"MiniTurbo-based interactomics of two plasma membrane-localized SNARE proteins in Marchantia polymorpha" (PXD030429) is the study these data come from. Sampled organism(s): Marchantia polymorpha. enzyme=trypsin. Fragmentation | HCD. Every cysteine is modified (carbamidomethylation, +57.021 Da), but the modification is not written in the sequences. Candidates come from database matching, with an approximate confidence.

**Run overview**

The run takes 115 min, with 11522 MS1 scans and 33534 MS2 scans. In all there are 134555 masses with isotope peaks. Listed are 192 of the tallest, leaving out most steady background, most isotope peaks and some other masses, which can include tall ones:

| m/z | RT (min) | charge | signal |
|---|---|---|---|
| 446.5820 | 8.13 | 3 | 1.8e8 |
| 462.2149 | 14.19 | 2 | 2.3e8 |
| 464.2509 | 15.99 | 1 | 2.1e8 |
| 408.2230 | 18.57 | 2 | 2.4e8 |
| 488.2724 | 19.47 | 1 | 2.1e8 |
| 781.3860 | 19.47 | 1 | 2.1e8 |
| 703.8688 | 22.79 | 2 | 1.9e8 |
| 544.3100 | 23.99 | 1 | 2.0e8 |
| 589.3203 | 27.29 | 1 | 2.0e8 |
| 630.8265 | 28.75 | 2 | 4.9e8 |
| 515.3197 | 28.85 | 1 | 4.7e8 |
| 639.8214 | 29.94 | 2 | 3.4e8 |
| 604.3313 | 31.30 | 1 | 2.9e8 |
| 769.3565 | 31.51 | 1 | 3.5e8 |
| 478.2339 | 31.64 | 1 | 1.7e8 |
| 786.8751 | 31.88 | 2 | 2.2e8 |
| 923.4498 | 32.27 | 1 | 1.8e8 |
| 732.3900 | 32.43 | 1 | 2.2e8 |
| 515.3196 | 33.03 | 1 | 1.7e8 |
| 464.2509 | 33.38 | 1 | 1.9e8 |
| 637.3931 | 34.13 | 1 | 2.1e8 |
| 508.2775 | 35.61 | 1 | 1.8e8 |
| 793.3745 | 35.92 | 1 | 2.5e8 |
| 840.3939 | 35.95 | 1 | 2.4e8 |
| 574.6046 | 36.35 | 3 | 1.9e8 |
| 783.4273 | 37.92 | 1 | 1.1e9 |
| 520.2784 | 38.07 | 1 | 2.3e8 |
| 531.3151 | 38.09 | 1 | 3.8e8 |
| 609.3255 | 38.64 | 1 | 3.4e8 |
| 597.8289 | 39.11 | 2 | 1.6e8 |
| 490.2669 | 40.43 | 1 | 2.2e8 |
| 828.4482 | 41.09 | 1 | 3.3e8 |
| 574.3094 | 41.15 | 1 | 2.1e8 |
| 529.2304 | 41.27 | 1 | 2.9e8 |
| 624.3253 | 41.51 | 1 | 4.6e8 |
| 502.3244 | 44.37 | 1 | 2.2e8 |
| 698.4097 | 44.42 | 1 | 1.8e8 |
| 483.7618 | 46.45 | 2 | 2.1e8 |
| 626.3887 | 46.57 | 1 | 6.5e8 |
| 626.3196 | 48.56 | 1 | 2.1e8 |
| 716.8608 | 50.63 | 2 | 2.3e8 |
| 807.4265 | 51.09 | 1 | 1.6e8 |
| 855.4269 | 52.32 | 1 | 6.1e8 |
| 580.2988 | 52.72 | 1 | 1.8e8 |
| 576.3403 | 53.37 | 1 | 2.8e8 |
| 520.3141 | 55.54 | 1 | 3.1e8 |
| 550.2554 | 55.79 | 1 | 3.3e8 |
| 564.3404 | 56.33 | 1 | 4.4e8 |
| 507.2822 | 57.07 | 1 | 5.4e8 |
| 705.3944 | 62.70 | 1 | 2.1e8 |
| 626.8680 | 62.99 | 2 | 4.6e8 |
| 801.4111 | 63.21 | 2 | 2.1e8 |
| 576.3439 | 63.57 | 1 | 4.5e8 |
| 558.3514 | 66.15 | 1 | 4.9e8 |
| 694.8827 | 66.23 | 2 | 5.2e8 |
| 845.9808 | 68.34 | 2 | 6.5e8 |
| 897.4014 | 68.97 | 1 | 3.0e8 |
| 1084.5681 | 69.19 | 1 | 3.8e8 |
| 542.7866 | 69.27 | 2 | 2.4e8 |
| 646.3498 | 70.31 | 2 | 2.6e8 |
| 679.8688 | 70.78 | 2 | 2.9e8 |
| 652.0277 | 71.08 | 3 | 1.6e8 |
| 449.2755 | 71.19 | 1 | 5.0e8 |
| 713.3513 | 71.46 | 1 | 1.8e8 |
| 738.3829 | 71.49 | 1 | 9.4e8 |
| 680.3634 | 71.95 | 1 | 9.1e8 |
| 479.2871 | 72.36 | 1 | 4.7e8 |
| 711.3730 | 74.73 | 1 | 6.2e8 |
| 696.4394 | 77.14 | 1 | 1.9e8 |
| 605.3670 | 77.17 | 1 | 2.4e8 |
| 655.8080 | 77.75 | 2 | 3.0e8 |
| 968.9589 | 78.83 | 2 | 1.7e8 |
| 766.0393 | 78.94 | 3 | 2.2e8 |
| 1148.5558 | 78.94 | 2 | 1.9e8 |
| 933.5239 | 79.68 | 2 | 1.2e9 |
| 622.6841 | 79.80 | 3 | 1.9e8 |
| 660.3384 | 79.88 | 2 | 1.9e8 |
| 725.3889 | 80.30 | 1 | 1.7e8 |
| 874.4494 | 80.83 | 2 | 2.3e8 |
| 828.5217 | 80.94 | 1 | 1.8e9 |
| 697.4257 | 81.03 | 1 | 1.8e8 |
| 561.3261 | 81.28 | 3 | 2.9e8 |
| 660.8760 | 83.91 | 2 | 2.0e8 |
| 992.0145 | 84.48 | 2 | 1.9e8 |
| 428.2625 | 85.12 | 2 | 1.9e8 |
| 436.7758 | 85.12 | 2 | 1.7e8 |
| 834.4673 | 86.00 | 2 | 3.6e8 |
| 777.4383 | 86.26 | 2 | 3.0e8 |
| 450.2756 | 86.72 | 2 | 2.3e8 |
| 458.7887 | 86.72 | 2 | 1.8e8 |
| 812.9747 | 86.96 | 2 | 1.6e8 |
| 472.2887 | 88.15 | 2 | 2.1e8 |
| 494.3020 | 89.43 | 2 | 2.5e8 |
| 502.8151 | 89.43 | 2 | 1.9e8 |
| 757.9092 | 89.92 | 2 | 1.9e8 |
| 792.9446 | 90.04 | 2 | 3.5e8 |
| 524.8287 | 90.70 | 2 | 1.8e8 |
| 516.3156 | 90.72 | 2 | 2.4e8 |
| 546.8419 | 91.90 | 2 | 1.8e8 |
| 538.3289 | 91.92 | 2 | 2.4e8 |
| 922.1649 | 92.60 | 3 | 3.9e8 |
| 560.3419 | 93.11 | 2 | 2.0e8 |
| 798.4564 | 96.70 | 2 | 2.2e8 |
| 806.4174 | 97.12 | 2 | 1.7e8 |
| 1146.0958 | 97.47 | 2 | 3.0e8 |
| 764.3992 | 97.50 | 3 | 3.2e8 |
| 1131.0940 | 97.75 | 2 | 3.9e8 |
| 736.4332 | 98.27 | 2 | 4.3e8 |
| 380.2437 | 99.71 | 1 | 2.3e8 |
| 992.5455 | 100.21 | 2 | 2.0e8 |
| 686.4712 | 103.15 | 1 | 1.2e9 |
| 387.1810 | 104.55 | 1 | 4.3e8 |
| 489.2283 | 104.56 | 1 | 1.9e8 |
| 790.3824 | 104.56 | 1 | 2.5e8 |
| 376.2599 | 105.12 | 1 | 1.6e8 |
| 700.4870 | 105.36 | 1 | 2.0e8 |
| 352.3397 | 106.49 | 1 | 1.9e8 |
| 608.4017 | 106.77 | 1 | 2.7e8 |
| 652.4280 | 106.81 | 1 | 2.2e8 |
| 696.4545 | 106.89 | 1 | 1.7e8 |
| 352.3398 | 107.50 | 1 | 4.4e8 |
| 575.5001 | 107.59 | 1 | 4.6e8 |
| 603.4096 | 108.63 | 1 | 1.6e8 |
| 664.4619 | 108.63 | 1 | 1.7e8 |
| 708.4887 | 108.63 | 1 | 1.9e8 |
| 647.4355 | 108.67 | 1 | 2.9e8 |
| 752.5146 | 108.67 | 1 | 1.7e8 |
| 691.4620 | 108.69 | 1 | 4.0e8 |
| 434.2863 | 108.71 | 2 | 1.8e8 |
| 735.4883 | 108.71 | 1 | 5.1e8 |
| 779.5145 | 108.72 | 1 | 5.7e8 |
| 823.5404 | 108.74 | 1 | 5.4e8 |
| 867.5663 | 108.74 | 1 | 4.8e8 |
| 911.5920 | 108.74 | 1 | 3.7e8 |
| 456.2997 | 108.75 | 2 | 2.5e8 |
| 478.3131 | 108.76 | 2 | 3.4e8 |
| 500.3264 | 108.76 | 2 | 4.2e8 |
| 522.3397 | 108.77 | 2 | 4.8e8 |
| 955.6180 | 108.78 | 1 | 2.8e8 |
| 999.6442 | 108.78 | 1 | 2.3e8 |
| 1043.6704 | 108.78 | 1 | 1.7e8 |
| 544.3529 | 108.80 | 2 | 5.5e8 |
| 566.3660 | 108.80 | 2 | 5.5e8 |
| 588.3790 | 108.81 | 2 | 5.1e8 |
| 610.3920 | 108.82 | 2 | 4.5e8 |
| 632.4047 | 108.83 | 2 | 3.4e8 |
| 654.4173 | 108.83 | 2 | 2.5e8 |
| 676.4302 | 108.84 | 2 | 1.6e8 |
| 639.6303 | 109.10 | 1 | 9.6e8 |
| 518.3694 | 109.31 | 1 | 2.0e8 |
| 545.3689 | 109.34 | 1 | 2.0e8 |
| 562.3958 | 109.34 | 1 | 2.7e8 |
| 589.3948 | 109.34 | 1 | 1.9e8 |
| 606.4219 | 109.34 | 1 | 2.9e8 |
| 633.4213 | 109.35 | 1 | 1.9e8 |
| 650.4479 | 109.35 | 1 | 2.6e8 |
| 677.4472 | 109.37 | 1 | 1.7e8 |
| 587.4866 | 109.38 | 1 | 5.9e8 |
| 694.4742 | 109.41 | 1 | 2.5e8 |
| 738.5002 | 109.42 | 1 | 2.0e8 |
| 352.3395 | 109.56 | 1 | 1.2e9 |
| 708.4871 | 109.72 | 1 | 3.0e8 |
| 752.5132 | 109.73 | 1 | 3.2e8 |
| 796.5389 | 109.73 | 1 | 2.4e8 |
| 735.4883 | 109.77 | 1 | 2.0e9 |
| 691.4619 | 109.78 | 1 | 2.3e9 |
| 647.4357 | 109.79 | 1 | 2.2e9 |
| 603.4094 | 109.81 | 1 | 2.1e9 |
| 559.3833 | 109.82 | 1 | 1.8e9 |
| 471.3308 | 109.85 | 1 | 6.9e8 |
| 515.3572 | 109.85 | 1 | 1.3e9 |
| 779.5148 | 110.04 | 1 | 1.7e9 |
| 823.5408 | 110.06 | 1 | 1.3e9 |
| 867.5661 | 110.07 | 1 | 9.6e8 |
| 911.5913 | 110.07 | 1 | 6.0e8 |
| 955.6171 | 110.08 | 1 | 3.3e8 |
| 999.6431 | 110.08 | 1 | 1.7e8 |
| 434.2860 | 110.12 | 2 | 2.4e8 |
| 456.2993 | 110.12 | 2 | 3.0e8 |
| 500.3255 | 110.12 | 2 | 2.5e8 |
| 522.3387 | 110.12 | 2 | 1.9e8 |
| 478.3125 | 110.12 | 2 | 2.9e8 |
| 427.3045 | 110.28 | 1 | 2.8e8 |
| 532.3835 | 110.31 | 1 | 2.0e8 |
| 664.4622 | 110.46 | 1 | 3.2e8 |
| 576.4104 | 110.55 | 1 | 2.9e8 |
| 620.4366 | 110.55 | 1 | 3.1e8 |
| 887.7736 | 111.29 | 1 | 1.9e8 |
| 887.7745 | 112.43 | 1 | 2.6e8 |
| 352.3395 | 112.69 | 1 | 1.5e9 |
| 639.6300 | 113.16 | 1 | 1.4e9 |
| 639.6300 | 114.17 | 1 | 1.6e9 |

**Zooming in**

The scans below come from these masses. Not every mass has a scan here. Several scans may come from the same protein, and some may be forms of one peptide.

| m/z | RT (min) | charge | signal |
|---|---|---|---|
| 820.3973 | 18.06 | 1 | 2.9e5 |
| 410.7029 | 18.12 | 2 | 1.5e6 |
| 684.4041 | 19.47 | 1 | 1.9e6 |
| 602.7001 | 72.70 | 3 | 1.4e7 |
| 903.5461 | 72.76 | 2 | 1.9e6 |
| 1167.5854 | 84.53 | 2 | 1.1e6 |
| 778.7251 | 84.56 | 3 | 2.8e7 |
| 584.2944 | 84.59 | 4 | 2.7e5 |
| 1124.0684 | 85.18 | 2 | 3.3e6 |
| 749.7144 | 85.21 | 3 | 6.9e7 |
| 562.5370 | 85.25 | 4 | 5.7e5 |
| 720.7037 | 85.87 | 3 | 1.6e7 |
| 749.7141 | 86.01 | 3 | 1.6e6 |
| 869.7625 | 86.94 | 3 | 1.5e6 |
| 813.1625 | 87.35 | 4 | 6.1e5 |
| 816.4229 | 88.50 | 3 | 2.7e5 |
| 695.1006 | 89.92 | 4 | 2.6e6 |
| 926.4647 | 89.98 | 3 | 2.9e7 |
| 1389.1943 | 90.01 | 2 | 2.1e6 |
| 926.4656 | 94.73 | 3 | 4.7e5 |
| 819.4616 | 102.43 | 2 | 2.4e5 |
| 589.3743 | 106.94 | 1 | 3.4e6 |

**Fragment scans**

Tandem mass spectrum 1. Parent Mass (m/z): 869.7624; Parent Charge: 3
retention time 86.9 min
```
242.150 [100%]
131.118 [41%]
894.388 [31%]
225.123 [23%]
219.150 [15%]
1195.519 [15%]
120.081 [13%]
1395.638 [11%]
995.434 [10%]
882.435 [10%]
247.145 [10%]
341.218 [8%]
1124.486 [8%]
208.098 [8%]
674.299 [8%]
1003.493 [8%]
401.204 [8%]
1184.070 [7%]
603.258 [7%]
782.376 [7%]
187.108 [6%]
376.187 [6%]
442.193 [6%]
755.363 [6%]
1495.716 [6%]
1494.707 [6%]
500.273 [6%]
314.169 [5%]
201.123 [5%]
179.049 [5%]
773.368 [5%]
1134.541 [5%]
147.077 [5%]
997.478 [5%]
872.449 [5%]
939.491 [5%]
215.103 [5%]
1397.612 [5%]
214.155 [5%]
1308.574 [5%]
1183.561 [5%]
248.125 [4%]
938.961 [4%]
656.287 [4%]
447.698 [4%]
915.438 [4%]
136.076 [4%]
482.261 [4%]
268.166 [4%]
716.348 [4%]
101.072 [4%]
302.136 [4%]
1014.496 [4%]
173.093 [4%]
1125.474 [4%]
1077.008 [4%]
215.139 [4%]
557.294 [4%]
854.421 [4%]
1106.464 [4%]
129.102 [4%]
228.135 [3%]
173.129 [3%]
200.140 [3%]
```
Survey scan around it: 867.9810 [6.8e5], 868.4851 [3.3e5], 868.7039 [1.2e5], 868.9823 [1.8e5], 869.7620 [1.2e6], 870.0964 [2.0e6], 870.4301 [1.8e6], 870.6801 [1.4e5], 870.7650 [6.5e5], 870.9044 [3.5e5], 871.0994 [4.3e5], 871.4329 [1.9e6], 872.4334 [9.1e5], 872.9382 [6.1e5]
Ranked matches: {"LQVDSASVDVVVSLAETPGHHSSLC": 0.99}
Source protein: Anamorsin homolog (Mp_5g14280, A0AAF6BI97)
Peak identities: 101.072: imm(Q), 173.129: SL-CO internal, 179.049: y1, 187.108: SV internal, 200.140: QV-CO internal, 201.123: SL internal, 214.155: a2, 215.103: VD internal, 225.123: b2-NH3, 228.135: QV internal, 242.150: b2, 302.136: y5^2+, 314.169: VDV internal, 341.218: b3, 401.204: SVDV internal, 447.698: y8^2+, 603.258: y5, 894.388: y8, 915.438: b9, 995.434: y9, 997.478: y19^2+, 1014.496: b10, 1106.464: y10-H2O, 1124.486: y10, 1183.561: y23^2+, 1184.070: y23^2+ 13C, 1195.519: y11, 1395.638: y13, 1494.707: y14, 1495.716: y14 13C

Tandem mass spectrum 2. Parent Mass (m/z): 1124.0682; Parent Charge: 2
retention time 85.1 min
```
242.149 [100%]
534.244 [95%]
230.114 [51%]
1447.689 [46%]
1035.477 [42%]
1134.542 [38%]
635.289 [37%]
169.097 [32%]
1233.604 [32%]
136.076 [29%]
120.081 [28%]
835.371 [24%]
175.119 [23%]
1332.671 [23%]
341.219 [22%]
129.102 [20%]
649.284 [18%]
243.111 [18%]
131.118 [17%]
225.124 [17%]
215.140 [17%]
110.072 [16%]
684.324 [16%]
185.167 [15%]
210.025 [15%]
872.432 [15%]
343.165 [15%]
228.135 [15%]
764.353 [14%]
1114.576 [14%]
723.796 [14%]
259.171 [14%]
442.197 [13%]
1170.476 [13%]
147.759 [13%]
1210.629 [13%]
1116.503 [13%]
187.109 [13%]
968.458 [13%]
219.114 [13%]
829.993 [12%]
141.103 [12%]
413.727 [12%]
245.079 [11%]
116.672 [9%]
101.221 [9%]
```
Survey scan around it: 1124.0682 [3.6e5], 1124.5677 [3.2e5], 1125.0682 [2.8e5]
Compared with scan 1, the neutral mass is about 360.14 Da lighter. The peaks in common include that scan's b2 and b3. Moved by the same mass: that scan's y5 to 243.111 (y2 here), y8 to 534.244 (y5 here), y9 to 635.289 (y6 here), y11 to 835.371 (y8 here), y13 to 1035.477 (y10 here).
Ranked matches: {"LQVDSASVDVVVSLAETPGHHS": 0.99}
Source protein: Anamorsin homolog (Mp_5g14280, A0AAF6BI97)
Peak identities: 110.072: imm(H), 169.097: SV-H2O internal, 187.109: SV internal, 225.124: b2-NH3, 228.135: QV internal, 242.149: b2, 243.111: y2, 341.219: b3, 534.244: y5, 635.289: y6, 684.324: b7-NH3, 835.371: y8, 1035.477: y10, 1134.542: y11, 1233.604: y12, 1332.671: y13, 1447.689: y14

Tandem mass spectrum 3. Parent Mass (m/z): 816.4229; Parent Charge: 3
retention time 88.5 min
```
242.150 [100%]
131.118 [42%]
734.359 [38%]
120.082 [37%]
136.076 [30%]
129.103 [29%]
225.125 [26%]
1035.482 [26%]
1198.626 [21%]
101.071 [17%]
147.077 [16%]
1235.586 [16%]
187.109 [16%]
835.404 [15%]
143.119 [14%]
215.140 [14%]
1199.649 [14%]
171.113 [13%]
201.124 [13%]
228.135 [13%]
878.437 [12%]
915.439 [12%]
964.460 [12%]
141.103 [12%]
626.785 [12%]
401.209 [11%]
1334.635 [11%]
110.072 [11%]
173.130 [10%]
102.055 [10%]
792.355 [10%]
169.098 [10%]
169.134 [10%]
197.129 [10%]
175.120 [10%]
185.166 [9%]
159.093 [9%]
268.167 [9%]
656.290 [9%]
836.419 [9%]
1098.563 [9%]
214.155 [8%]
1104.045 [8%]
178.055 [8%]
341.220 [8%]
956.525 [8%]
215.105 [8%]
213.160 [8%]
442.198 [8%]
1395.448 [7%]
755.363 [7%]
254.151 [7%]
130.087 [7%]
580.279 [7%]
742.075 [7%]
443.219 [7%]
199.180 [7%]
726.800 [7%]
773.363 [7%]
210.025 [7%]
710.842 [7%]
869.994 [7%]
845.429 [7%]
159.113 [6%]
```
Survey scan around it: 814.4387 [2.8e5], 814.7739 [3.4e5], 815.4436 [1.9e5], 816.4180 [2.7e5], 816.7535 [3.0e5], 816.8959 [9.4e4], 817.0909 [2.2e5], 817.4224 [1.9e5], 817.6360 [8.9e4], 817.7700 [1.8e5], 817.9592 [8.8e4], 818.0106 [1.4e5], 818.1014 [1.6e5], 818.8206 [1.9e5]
Compared with scan 1, the neutral mass is about 160.02 Da lighter. The peaks in common include that scan's b2, b3 and b9. Moved by the same mass: that scan's y8 to 734.359 (y7 here), y9 to 835.404 (y8 here), y10 to 964.460 (y9 here), y11 to 1035.482 (y10 here).
Ranked matches: {"LQVDSASVDVVVSLAETPGHHSSL": 0.90}
Source protein: Anamorsin homolog (Mp_5g14280, A0AAF6BI97)
Peak identities: 101.071: imm(Q), 102.055: imm(E), 110.072: imm(H), 201.124: y2-H2O, 214.155: a2, 225.125: b2-NH3, 242.150: b2, 341.220: b3, 443.219: y4, 580.279: y5, 734.359: y7, 835.404: y8, 915.439: b9, 964.460: y9, 1035.482: y10, 1235.586: y12

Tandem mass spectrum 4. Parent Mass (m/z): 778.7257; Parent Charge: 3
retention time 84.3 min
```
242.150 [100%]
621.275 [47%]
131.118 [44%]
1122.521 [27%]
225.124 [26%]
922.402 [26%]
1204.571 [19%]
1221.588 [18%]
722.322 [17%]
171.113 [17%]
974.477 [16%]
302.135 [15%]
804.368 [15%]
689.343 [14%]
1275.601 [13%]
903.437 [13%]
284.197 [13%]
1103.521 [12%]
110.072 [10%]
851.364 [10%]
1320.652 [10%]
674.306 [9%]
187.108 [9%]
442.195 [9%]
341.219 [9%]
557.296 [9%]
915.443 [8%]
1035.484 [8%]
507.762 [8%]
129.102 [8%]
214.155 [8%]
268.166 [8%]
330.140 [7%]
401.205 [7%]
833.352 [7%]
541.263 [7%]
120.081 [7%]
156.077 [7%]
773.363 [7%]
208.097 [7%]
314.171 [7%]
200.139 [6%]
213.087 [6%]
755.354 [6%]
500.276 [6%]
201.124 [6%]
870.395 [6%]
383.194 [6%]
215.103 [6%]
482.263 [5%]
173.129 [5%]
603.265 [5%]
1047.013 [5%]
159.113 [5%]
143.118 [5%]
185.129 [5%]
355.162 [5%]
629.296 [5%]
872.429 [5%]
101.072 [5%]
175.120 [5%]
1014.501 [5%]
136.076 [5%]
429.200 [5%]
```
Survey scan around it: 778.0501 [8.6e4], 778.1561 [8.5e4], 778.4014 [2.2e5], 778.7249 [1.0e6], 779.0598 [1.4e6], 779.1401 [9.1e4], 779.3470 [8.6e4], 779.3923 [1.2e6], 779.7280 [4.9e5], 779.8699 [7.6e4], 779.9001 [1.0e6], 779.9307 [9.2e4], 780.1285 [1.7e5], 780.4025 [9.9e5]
Relative to scan 2, this peptide measures about 87.03 Da heavier. Shared peaks include that scan's b2 and b3. Shifted by that mass: scan 2's y2 to 330.140 (y3 here), y5 to 621.275 (y6 here), y6 to 722.322 (y7 here), y8 to 922.402 (y9 here), y10 to 1122.521 (y11 here).
Ranked matches: {"LQVDSASVDVVVSLAETPGHHSS": 0.99}
Source protein: Anamorsin homolog (Mp_5g14280, A0AAF6BI97)
Peak identities: 101.072: imm(Q), 110.072: imm(H), 159.113: SV-CO internal, 173.129: SL-CO internal, 185.129: LA internal, 187.108: SV internal, 201.124: SL internal, 214.155: a2, 215.103: VD internal, 225.124: b2-NH3, 242.150: b2, 302.135: y6-H2O^2+, 314.171: VDV internal, 330.140: y3, 341.219: b3, 401.205: SVDV internal, 429.200: PGHH internal, 603.265: y6-H2O, 621.275: y6, 722.322: y7, 833.352: y8-H2O, 851.364: y8, 915.443: b9, 922.402: y9, 1014.501: b10, 1035.484: y10, 1047.013: y21^2+, 1122.521: y11, 1221.588: y12, 1320.652: y13

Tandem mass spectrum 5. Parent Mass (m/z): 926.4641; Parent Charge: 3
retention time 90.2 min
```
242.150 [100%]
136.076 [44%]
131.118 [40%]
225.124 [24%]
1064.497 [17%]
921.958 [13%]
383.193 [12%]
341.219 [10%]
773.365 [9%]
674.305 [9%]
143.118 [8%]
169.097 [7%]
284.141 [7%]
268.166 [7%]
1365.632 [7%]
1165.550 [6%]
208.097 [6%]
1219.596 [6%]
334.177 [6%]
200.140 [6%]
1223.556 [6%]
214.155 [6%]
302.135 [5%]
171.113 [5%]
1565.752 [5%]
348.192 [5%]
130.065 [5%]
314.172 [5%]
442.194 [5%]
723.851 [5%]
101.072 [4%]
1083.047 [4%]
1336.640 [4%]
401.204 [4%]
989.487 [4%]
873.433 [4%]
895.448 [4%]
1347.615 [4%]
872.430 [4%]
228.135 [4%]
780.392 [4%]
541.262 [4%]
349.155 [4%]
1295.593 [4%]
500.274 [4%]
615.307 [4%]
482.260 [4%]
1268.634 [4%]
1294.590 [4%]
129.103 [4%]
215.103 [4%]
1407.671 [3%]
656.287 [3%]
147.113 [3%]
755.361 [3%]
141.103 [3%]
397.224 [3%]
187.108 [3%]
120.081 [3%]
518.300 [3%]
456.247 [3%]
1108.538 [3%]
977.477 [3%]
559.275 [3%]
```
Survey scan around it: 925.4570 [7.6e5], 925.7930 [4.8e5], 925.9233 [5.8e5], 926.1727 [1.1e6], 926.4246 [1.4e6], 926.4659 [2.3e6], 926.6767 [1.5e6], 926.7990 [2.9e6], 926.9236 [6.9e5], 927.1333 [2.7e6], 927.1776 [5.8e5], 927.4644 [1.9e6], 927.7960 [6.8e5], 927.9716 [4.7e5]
Against scan 1, this peptide measures about 170.11 Da heavier. Recurring here: scan 1's b2 and b3. Shifted by that mass: that scan's y1 to 349.155 (y3 here), y5 to 773.365 (y7 here), y8 to 1064.497 (y10 here), y9 to 1165.550 (y11 here), y10 to 1294.590 (y12 here).
Ranked matches: {"LQVDSASVDVVVSLAETPGHHSSLCLG": 0.90}
Source protein: Anamorsin homolog (Mp_5g14280, A0AAF6BI97)
Peak identities: 101.072: imm(Q), 169.097: SV-H2O internal, 171.113: y2-H2O, 187.108: SV internal, 200.140: QV-CO internal, 214.155: a2, 215.103: VD internal, 225.124: b2-NH3, 228.135: QV internal, 242.150: b2, 302.135: VDS internal, 314.172: VDV internal, 341.219: b3, 349.155: y3, 401.204: SVDV internal, 456.247: b4, 674.305: y13-H2O^2+, 755.361: y7-H2O, 773.365: y7, 873.433: y17-H2O^2+, 989.487: y19^2+, 1064.497: y10, 1165.550: y11, 1268.634: y25^2+, 1294.590: y12, 1295.593: y12 13C, 1347.615: y13-H2O, 1365.632: y13, 1565.752: y15

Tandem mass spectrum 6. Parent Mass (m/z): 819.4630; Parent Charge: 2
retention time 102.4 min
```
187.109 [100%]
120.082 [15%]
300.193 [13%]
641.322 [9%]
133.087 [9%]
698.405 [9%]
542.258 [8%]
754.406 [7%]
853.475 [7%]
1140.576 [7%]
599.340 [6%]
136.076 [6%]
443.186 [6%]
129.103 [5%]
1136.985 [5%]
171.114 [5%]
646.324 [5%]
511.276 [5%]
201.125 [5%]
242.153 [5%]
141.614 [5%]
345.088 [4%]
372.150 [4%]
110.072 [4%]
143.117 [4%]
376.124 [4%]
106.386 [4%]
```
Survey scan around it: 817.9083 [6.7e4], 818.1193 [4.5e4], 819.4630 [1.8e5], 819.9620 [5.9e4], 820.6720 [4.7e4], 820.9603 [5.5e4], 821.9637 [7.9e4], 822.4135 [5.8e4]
Ranked matches: {"GGDAAAVVLVTDVAVLPA": 0.90}
Source protein: Anamorsin homolog (Mp_5g14280, A0AAF6BI97)
Peak identities: 143.117: AV-CO internal, 171.114: AV internal, 187.109: y2, 201.125: VT internal, 300.193: y3, 372.150: b5, 443.186: b6, 542.258: b7, 641.322: b8, 754.406: b9, 853.475: b10

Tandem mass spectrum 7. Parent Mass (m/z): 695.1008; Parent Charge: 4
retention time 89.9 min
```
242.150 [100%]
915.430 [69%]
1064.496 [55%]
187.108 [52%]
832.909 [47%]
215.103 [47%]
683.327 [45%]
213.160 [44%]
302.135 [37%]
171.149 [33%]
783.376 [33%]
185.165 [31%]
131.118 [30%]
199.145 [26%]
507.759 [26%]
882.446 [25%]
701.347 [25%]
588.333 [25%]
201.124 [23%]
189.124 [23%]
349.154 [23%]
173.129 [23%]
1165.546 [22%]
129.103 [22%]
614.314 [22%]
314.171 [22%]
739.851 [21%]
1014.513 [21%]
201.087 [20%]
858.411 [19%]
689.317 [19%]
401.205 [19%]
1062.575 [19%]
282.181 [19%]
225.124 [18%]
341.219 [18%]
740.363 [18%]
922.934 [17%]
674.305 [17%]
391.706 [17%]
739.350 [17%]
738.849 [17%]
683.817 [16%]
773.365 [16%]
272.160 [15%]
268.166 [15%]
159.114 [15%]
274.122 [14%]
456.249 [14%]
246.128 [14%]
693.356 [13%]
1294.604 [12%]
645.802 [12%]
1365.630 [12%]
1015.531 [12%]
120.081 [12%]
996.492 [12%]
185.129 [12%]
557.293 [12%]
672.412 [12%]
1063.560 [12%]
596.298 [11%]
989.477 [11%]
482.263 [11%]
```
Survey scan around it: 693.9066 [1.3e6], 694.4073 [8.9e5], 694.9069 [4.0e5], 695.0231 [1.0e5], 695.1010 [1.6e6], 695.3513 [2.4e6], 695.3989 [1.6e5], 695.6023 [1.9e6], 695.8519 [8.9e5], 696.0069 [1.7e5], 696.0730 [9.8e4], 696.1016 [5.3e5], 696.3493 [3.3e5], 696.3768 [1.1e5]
Same neutral mass as scan 5, in a different charge state and at about the same time. The peaks in common include that scan's b3, b4, y3, y7, y10, y11, y12 and y13.
Ranked matches: {"LQVDSASVDVVVSLAETPGHHSSLCLG": 0.99}
Source protein: Anamorsin homolog (Mp_5g14280, A0AAF6BI97)
Peak identities: 159.114: SV-CO internal, 171.149: VV-CO internal, 173.129: SL-CO internal, 185.129: LA internal, 187.108: SV internal, 189.124: y2, 199.145: VV internal, 201.087: AE internal, 201.124: SL internal, 215.103: VD internal, 225.124: b2-NH3, 242.150: b2, 246.128: LC-CO internal, 272.160: SLA internal, 274.122: LC internal, 302.135: VDS internal, 314.171: VDV internal, 341.219: b3, 349.154: y3, 401.205: SVDV internal, 456.249: b4, 596.298: b6-H2O, 614.314: b6, 674.305: y13-H2O^2+, 701.347: b7, 739.851: y14^2+, 773.365: y7, 783.376: y15^2+, 832.909: y16^2+, 882.446: y17^2+, 996.492: b10-H2O, 1014.513: b10, 1064.496: y10, 1165.546: y11, 1294.604: y12, 1365.630: y13

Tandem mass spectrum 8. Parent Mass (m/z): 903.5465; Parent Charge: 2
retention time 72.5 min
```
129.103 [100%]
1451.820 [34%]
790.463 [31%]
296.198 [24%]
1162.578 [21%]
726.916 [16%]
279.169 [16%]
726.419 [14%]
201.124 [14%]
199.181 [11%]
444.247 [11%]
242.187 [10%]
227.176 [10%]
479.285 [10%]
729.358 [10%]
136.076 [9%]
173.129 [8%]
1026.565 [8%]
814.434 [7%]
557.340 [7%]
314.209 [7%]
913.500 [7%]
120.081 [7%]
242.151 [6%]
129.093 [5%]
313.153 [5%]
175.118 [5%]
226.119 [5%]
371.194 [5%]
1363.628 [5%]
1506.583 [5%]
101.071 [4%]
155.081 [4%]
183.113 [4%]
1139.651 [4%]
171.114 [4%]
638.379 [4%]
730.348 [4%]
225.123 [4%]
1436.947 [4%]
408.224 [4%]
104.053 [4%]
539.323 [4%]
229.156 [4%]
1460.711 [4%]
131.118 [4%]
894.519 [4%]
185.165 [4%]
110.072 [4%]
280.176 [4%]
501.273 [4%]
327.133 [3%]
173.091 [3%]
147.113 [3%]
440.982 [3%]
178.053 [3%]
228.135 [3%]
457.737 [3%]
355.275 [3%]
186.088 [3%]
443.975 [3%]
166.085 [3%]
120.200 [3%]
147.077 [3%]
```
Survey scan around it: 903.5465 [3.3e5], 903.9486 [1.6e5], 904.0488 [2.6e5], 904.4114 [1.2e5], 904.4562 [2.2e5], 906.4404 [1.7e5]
Ranked matches: {"ILKPGGTLIVQEPLATR": 0.90}
Source protein: Anamorsin homolog (Mp_5g14280, A0AAF6BI97)
Peak identities: 101.071: imm(Q), 175.118: y1, 199.181: a2, 227.176: b2, 313.153: PGGT internal, 355.275: b3, 539.323: y5-H2O, 557.340: y5, 726.419: y14^2+, 726.916: y14^2+ 13C, 790.463: y15^2+, 814.434: y7, 913.500: y8, 1451.820: y14

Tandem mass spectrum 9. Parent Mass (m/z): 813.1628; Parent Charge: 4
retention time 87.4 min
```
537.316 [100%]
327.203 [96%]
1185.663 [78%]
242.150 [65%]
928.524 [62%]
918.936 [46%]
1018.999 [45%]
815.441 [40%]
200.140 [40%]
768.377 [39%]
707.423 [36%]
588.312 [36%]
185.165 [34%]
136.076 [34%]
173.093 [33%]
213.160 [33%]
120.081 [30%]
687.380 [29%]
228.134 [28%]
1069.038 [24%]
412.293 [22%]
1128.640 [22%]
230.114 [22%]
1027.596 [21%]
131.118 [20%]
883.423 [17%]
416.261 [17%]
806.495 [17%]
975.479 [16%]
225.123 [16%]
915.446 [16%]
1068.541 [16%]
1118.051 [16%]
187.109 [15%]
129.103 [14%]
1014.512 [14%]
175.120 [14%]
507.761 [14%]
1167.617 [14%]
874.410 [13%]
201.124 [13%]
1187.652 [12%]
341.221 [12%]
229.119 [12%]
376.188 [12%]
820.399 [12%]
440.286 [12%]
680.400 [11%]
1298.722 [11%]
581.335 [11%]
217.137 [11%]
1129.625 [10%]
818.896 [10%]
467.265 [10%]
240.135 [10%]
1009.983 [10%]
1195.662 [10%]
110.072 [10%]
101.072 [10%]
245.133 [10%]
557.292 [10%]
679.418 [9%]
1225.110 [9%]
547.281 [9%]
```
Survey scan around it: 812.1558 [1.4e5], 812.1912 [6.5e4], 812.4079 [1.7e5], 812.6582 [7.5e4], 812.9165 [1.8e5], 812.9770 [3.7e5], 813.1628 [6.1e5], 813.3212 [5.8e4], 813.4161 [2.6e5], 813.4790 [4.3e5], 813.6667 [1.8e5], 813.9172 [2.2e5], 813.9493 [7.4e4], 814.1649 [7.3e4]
Ranked matches: {"LQVDSASVDVVVSLAETPGHHSSLCLGEVSR with an M+1 precursor": 0.99}
Source protein: Anamorsin homolog (Mp_5g14280, A0AAF6BI97)
Peak identities: 101.072: imm(Q), 110.072: imm(H), 175.120: y1, 225.123: b2-NH3, 242.150: b2, 341.221: b3, 547.281: y5, 768.377: y14^2+, 818.896: y15^2+, 820.399: y7, 874.410: y16-H2O^2+, 883.423: y16^2+, 915.446: b9, 918.936: y17^2+, 975.479: y18^2+, 1009.983: y19-H2O^2+, 1014.512: b10, 1018.999: y19^2+, 1068.541: y20^2+, 1069.038: y20^2+ 13C, 1118.051: y21^2+, 1167.617: y22^2+, 1225.110: y23^2+

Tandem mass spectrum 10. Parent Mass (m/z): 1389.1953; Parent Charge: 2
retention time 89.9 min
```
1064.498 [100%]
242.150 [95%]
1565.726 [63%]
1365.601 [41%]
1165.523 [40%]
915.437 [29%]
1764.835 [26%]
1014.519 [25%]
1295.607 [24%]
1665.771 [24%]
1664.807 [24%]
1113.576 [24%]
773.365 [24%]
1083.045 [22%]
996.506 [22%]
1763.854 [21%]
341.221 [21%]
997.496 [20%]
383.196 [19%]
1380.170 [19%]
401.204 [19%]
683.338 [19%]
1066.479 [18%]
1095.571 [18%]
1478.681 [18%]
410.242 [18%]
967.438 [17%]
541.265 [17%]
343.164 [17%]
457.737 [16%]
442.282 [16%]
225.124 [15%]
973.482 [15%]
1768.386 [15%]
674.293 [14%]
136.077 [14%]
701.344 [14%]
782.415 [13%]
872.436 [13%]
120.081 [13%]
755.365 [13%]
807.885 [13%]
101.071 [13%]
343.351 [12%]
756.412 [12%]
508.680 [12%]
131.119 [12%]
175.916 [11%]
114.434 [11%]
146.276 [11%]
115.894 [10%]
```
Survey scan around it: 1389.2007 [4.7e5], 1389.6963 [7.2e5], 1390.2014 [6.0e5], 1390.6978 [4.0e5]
The same neutral mass as scan 7, in a different charge state and at about the same time. The peaks in common include scan 7's b2, b3, b7, b10, y7, y10, y11 and y13.
Ranked matches: {"LQVDSASVDVVVSLAETPGHHSSLCLG": 0.99}
Source protein: Anamorsin homolog (Mp_5g14280, A0AAF6BI97)
Peak identities: 101.071: imm(Q), 225.124: b2-NH3, 242.150: b2, 341.221: b3, 401.204: SVDV internal, 683.338: b7-H2O, 701.344: b7, 755.365: y7-H2O, 773.365: y7, 782.415: b8-H2O, 915.437: b9, 967.438: y9, 996.506: b10-H2O, 997.496: b10-NH3, 1014.519: b10, 1064.498: y10, 1095.571: b11-H2O, 1113.576: b11, 1165.523: y11, 1365.601: y13, 1380.170: parent-H2O^2+, 1478.681: y14, 1565.726: y15, 1664.807: y16, 1763.854: y17

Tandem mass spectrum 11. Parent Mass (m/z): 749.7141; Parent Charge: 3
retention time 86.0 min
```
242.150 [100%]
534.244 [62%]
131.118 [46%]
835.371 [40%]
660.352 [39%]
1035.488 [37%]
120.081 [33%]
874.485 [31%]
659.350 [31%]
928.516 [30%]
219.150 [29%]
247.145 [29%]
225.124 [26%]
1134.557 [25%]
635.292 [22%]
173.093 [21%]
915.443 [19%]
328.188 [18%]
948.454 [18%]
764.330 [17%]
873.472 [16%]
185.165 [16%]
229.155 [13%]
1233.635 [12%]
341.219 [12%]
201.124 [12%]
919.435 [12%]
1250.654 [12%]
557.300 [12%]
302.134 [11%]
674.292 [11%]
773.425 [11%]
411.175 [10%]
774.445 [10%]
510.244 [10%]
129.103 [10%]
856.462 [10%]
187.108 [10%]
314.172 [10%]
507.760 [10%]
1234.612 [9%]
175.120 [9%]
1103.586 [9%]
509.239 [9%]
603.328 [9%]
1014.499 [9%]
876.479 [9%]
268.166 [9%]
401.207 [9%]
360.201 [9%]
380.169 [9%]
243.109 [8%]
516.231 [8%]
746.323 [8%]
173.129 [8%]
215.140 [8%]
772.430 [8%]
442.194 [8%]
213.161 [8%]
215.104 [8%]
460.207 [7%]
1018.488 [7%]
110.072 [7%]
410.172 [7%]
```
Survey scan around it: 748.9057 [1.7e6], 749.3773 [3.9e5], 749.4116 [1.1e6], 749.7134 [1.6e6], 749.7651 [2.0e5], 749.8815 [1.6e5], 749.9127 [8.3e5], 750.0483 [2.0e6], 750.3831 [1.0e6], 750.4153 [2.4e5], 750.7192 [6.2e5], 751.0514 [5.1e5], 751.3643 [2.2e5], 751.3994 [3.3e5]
The same neutral mass as scan 2, at another charge. Recurring here: that scan's b2, b3, y2, y5, y6, y8, y10 and y11.
Ranked matches: {"LQVDSASVDVVVSLAETPGHHS": 0.99}
Source protein: Anamorsin homolog (Mp_5g14280, A0AAF6BI97)
Peak identities: 110.072: imm(H), 173.129: SL-CO internal, 187.108: SV internal, 201.124: SL internal, 215.104: VD internal, 225.124: b2-NH3, 242.150: b2, 243.109: y2, 302.134: VDS internal, 314.172: VDV internal, 341.219: b3, 380.169: y3, 401.207: SVDV internal, 509.239: y10-H2O^2+, 516.231: y5-H2O, 534.244: y5, 635.292: y6, 746.323: y7-H2O, 764.330: y7, 835.371: y8, 915.443: b9, 948.454: y9, 1035.488: y10, 1134.557: y11, 1233.635: y12

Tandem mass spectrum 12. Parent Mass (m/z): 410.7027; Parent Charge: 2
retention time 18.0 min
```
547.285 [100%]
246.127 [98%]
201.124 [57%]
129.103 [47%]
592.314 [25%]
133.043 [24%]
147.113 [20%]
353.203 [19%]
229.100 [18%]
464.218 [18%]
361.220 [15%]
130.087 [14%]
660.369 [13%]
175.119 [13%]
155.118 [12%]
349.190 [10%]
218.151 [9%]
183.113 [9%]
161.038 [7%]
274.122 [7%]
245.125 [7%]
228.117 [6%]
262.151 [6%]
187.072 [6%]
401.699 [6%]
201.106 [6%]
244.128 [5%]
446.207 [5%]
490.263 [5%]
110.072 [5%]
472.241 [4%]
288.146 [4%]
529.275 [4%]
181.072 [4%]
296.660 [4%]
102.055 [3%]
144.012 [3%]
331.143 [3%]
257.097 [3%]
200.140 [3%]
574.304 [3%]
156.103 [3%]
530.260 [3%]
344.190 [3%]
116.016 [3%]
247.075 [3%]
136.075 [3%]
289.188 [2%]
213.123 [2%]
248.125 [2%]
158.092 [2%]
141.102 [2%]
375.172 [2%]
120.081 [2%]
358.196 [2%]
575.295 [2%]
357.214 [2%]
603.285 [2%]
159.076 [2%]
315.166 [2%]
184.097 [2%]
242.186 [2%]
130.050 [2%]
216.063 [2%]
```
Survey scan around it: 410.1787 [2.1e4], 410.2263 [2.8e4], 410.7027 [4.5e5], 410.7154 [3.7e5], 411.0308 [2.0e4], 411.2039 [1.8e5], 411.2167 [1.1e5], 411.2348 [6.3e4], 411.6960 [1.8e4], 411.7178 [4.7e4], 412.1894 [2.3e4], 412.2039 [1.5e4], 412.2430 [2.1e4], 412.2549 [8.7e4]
Ranked matches: {"CLGEVSR": 0.99}
Source protein: Anamorsin homolog (Mp_5g14280, A0AAF6BI97)
Peak identities: 102.055: imm(E), 133.043: a1, 158.092: y1-NH3, 159.076: GE-CO internal, 175.119: y1, 187.072: GE internal, 245.125: y2-NH3, 246.127: a2, 262.151: y2, 274.122: b2, 331.143: b3, 344.190: y3-NH3, 361.220: y3, 401.699: parent-H2O^2+, 490.263: y4, 529.275: y5-H2O, 530.260: y5-NH3, 547.285: y5, 660.369: y6

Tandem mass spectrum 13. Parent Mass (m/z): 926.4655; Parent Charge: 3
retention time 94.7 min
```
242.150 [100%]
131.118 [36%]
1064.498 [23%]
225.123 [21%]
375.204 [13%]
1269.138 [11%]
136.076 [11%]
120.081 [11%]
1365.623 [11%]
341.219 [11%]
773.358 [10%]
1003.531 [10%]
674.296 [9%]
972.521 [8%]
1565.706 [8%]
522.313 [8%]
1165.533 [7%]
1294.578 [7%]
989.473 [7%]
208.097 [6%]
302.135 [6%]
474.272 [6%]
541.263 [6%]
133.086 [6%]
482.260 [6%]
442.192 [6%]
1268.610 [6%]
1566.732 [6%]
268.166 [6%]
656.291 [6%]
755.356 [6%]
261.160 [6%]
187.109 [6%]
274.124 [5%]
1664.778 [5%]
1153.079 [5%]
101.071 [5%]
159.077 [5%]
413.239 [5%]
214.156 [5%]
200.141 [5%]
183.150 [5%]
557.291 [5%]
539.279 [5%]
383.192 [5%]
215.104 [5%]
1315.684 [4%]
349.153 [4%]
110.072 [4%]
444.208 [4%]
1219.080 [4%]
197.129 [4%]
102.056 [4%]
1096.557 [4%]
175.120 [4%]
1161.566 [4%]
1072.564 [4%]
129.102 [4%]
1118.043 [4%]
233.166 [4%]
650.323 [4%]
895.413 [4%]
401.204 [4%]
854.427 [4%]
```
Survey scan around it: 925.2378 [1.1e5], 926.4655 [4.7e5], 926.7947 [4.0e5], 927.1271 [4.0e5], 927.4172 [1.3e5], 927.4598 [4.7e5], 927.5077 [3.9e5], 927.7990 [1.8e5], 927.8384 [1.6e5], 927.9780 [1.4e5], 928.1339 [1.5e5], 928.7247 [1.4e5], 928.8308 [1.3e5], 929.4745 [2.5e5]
Same neutral mass as scan 7, at another charge, but 5 min later. Shared peaks include scan 7's b2, b3, y3, y7, y10, y11, y12 and y13.
Ranked matches: {"LQVDSASVDVVVSLAETPGHHSSLCLG": 0.90}
Source protein: Anamorsin homolog (Mp_5g14280, A0AAF6BI97)
Peak identities: 101.071: imm(Q), 102.056: imm(E), 110.072: imm(H), 159.077: SA internal, 187.109: SV internal, 214.156: a2, 215.104: VD internal, 225.123: b2-NH3, 242.150: b2, 302.135: VDS internal, 341.219: b3, 349.153: y3, 401.204: SVDV internal, 413.239: VDVV internal, 674.296: y13-H2O^2+, 755.356: y7-H2O, 773.358: y7, 989.473: y19^2+, 1064.498: y10, 1096.557: b11-NH3, 1118.043: y22^2+, 1161.566: y23^2+, 1165.533: y11, 1219.080: y24^2+, 1268.610: y25^2+, 1294.578: y12, 1365.623: y13, 1565.706: y15, 1664.778: y16

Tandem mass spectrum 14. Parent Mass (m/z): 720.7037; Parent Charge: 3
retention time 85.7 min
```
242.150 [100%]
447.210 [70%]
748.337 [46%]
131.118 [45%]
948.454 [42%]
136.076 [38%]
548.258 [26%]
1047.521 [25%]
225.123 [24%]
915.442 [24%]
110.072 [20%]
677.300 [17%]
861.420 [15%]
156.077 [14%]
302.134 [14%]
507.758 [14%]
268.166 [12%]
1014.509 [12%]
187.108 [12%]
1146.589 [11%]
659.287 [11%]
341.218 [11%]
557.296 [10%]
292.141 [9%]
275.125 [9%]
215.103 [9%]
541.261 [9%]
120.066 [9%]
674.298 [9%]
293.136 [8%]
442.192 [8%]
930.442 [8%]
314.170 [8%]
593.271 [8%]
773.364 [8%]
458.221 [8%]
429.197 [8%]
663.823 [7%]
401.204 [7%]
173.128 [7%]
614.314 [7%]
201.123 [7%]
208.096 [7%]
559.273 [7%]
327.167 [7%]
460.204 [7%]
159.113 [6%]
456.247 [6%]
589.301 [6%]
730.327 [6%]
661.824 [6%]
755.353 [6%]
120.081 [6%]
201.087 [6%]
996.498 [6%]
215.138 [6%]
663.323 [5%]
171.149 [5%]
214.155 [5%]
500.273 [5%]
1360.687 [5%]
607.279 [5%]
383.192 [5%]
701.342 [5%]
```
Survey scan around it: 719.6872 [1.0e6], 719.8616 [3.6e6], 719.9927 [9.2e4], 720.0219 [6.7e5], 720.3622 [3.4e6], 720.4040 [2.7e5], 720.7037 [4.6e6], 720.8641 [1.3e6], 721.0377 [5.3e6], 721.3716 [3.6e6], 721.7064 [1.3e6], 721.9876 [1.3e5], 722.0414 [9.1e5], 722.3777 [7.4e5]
Relative to scan 11, this peptide measures about 87.03 Da lighter. Shared peaks include that scan's b2, b3 and b9. Shifted by that mass: scan 11's y2 to 156.077 (y1 here), y3 to 293.136 (y2 here), y5 to 447.210 (y4 here), y6 to 548.258 (y5 here), y7 to 677.300 (y6 here).
Ranked matches: {"LQVDSASVDVVVSLAETPGHH": 0.99}
Source protein: Anamorsin homolog (Mp_5g14280, A0AAF6BI97)
Peak identities: 110.072: imm(H), 156.077: y1, 159.113: SV-CO internal, 173.128: SL-CO internal, 187.108: SV internal, 201.087: AE internal, 201.123: SL internal, 214.155: a2, 215.103: VD internal, 225.123: b2-NH3, 242.150: b2, 275.125: y2-H2O, 292.141: PGH internal, 293.136: y2, 302.134: VDS internal, 314.170: VDV internal, 341.218: b3, 401.204: SVDV internal, 429.197: y4-H2O, 447.210: y4, 456.247: b4, 548.258: y5, 614.314: b6, 659.287: y6-H2O, 677.300: y6, 701.342: b7, 730.327: y7-H2O, 748.337: y7, 861.420: y8, 915.442: b9, 930.442: y9-H2O, 948.454: y9, 996.498: b10-H2O, 1014.509: b10, 1047.521: y10, 1146.589: y11, 1360.687: y13

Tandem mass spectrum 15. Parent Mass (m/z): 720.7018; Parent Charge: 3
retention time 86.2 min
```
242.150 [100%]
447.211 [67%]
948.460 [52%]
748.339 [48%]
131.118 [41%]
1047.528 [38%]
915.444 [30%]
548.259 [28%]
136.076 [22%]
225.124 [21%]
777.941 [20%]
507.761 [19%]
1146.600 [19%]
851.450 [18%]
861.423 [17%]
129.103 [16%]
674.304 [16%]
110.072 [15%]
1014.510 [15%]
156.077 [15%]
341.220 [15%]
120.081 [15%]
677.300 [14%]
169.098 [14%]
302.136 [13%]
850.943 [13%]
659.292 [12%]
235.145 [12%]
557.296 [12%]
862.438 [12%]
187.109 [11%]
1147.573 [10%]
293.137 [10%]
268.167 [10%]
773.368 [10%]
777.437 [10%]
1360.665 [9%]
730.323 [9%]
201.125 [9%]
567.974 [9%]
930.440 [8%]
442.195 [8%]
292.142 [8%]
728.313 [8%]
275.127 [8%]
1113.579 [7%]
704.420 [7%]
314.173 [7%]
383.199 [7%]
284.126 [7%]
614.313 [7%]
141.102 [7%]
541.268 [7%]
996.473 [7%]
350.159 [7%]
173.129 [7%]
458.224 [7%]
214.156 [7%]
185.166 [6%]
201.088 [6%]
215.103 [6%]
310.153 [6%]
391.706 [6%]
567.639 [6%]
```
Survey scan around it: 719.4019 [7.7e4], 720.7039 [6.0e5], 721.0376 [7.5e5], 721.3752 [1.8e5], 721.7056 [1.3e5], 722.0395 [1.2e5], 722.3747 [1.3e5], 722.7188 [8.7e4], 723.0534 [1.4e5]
The same precursor as scan 14. Shared peaks include scan 14's y4, y5, y6, y7, y8, y9, y10 and y11.
Ranked matches: {"LQVDSASVDVVVSLAETPGHH": 0.99}
Source protein: Anamorsin homolog (Mp_5g14280, A0AAF6BI97)
Peak identities: 110.072: imm(H), 156.077: y1, 169.098: SV-H2O internal, 173.129: SL-CO internal, 187.109: SV internal, 201.088: AE internal, 201.125: SL internal, 214.156: a2, 215.103: VD internal, 225.124: b2-NH3, 242.150: b2, 275.127: y2-H2O, 284.126: VDS-H2O internal, 292.142: PGH internal, 293.137: y2, 302.136: VDS internal, 314.173: VDV internal, 341.220: b3, 350.159: y3, 447.211: y4, 548.259: y5, 614.313: b6, 659.292: y6-H2O, 677.300: y6, 730.323: y7-H2O, 748.339: y7, 861.423: y8, 915.444: b9, 930.440: y9-H2O, 948.460: y9, 1014.510: b10, 1047.528: y10, 1113.579: b11, 1146.600: y11

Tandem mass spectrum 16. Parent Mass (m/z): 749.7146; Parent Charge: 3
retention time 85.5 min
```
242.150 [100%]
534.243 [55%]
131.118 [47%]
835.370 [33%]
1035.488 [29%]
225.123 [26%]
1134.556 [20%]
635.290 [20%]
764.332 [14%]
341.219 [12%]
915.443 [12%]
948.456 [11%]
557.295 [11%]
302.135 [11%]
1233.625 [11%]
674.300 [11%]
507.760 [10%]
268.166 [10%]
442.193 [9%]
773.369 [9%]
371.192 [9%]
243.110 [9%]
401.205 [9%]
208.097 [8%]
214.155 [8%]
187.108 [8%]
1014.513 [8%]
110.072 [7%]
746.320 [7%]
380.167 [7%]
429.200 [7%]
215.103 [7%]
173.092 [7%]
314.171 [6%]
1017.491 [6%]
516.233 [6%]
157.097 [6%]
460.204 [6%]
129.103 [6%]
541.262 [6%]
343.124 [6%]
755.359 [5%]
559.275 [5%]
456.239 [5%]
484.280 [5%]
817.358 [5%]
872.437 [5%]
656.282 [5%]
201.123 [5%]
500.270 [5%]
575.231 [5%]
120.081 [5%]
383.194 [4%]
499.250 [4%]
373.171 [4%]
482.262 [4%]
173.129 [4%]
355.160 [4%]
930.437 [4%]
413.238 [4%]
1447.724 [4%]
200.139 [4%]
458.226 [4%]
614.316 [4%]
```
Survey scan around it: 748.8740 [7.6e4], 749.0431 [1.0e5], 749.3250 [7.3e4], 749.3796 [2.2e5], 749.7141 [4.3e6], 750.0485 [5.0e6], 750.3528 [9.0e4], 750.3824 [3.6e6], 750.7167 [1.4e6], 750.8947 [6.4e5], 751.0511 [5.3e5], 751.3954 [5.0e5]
The same neutral mass as scan 2, at another charge and at about the same time. The peaks in common include scan 2's b3, y2, y5, y6, y8, y10, y11 and y12.
Ranked matches: {"LQVDSASVDVVVSLAETPGHHS": 0.99}
Source protein: Anamorsin homolog (Mp_5g14280, A0AAF6BI97)
Peak identities: 110.072: imm(H), 173.129: SL-CO internal, 187.108: SV internal, 201.123: SL internal, 214.155: a2, 215.103: VD internal, 225.123: b2-NH3, 242.150: b2, 243.110: y2, 302.135: VDS internal, 314.171: VDV internal, 341.219: b3, 373.171: VDSA internal, 380.167: y3, 401.205: SVDV internal, 413.238: VDVV internal, 429.200: PGHH internal, 516.233: y5-H2O, 534.243: y5, 614.316: b6, 635.290: y6, 746.320: y7-H2O, 764.332: y7, 817.358: y8-H2O, 835.370: y8, 915.443: b9, 930.437: y9-H2O, 948.456: y9, 1014.513: b10, 1035.488: y10, 1134.556: y11, 1233.625: y12, 1447.724: y14

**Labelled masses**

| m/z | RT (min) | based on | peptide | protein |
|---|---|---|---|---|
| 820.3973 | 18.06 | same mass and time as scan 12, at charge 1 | CLGEVSR | Anamorsin homolog (A0AAF6BI97) |
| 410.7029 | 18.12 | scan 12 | CLGEVSR | Anamorsin homolog (A0AAF6BI97) |
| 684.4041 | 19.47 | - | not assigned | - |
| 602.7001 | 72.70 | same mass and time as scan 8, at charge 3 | ILKPGGTLIVQEPLATR | Anamorsin homolog (A0AAF6BI97) |
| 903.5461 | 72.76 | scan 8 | ILKPGGTLIVQEPLATR | Anamorsin homolog (A0AAF6BI97) |
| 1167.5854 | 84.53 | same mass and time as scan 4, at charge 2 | LQVDSASVDVVVSLAETPGHHSS | Anamorsin homolog (A0AAF6BI97) |
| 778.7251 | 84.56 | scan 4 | LQVDSASVDVVVSLAETPGHHSS | Anamorsin homolog (A0AAF6BI97) |
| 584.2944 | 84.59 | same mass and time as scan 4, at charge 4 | LQVDSASVDVVVSLAETPGHHSS | Anamorsin homolog (A0AAF6BI97) |
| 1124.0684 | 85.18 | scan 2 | LQVDSASVDVVVSLAETPGHHS | Anamorsin homolog (A0AAF6BI97) |
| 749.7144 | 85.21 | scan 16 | LQVDSASVDVVVSLAETPGHHS | Anamorsin homolog (A0AAF6BI97) |
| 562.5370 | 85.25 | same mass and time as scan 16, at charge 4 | LQVDSASVDVVVSLAETPGHHS | Anamorsin homolog (A0AAF6BI97) |
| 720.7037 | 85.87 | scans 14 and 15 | LQVDSASVDVVVSLAETPGHH | Anamorsin homolog (A0AAF6BI97) |
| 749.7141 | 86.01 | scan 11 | LQVDSASVDVVVSLAETPGHHS | Anamorsin homolog (A0AAF6BI97) |
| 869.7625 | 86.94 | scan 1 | LQVDSASVDVVVSLAETPGHHSSLC | Anamorsin homolog (A0AAF6BI97) |
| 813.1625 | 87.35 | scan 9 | LQVDSASVDVVVSLAETPGHHSSLCLGEVSR with an M+1 precursor | Anamorsin homolog (A0AAF6BI97) |
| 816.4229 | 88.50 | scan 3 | LQVDSASVDVVVSLAETPGHHSSL | Anamorsin homolog (A0AAF6BI97) |
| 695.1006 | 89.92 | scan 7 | LQVDSASVDVVVSLAETPGHHSSLCLG | Anamorsin homolog (A0AAF6BI97) |
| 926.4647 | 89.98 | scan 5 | LQVDSASVDVVVSLAETPGHHSSLCLG | Anamorsin homolog (A0AAF6BI97) |
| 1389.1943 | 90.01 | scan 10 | LQVDSASVDVVVSLAETPGHHSSLCLG | Anamorsin homolog (A0AAF6BI97) |
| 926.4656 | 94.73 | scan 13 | LQVDSASVDVVVSLAETPGHHSSLCLG | Anamorsin homolog (A0AAF6BI97) |
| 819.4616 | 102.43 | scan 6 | GGDAAAVVLVTDVAVLPA | Anamorsin homolog (A0AAF6BI97) |
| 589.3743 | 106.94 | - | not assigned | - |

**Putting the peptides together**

- Scans 1, 2, 3, 4, 5, 6, 7, 8, 9, 10, 11, 12, 13, 14, 15 and 16: 10 peptides of Anamorsin homolog (Mp_5g14280, A0AAF6BI97). These scans cover residues 2-19 and 52-99 of its 336 residues.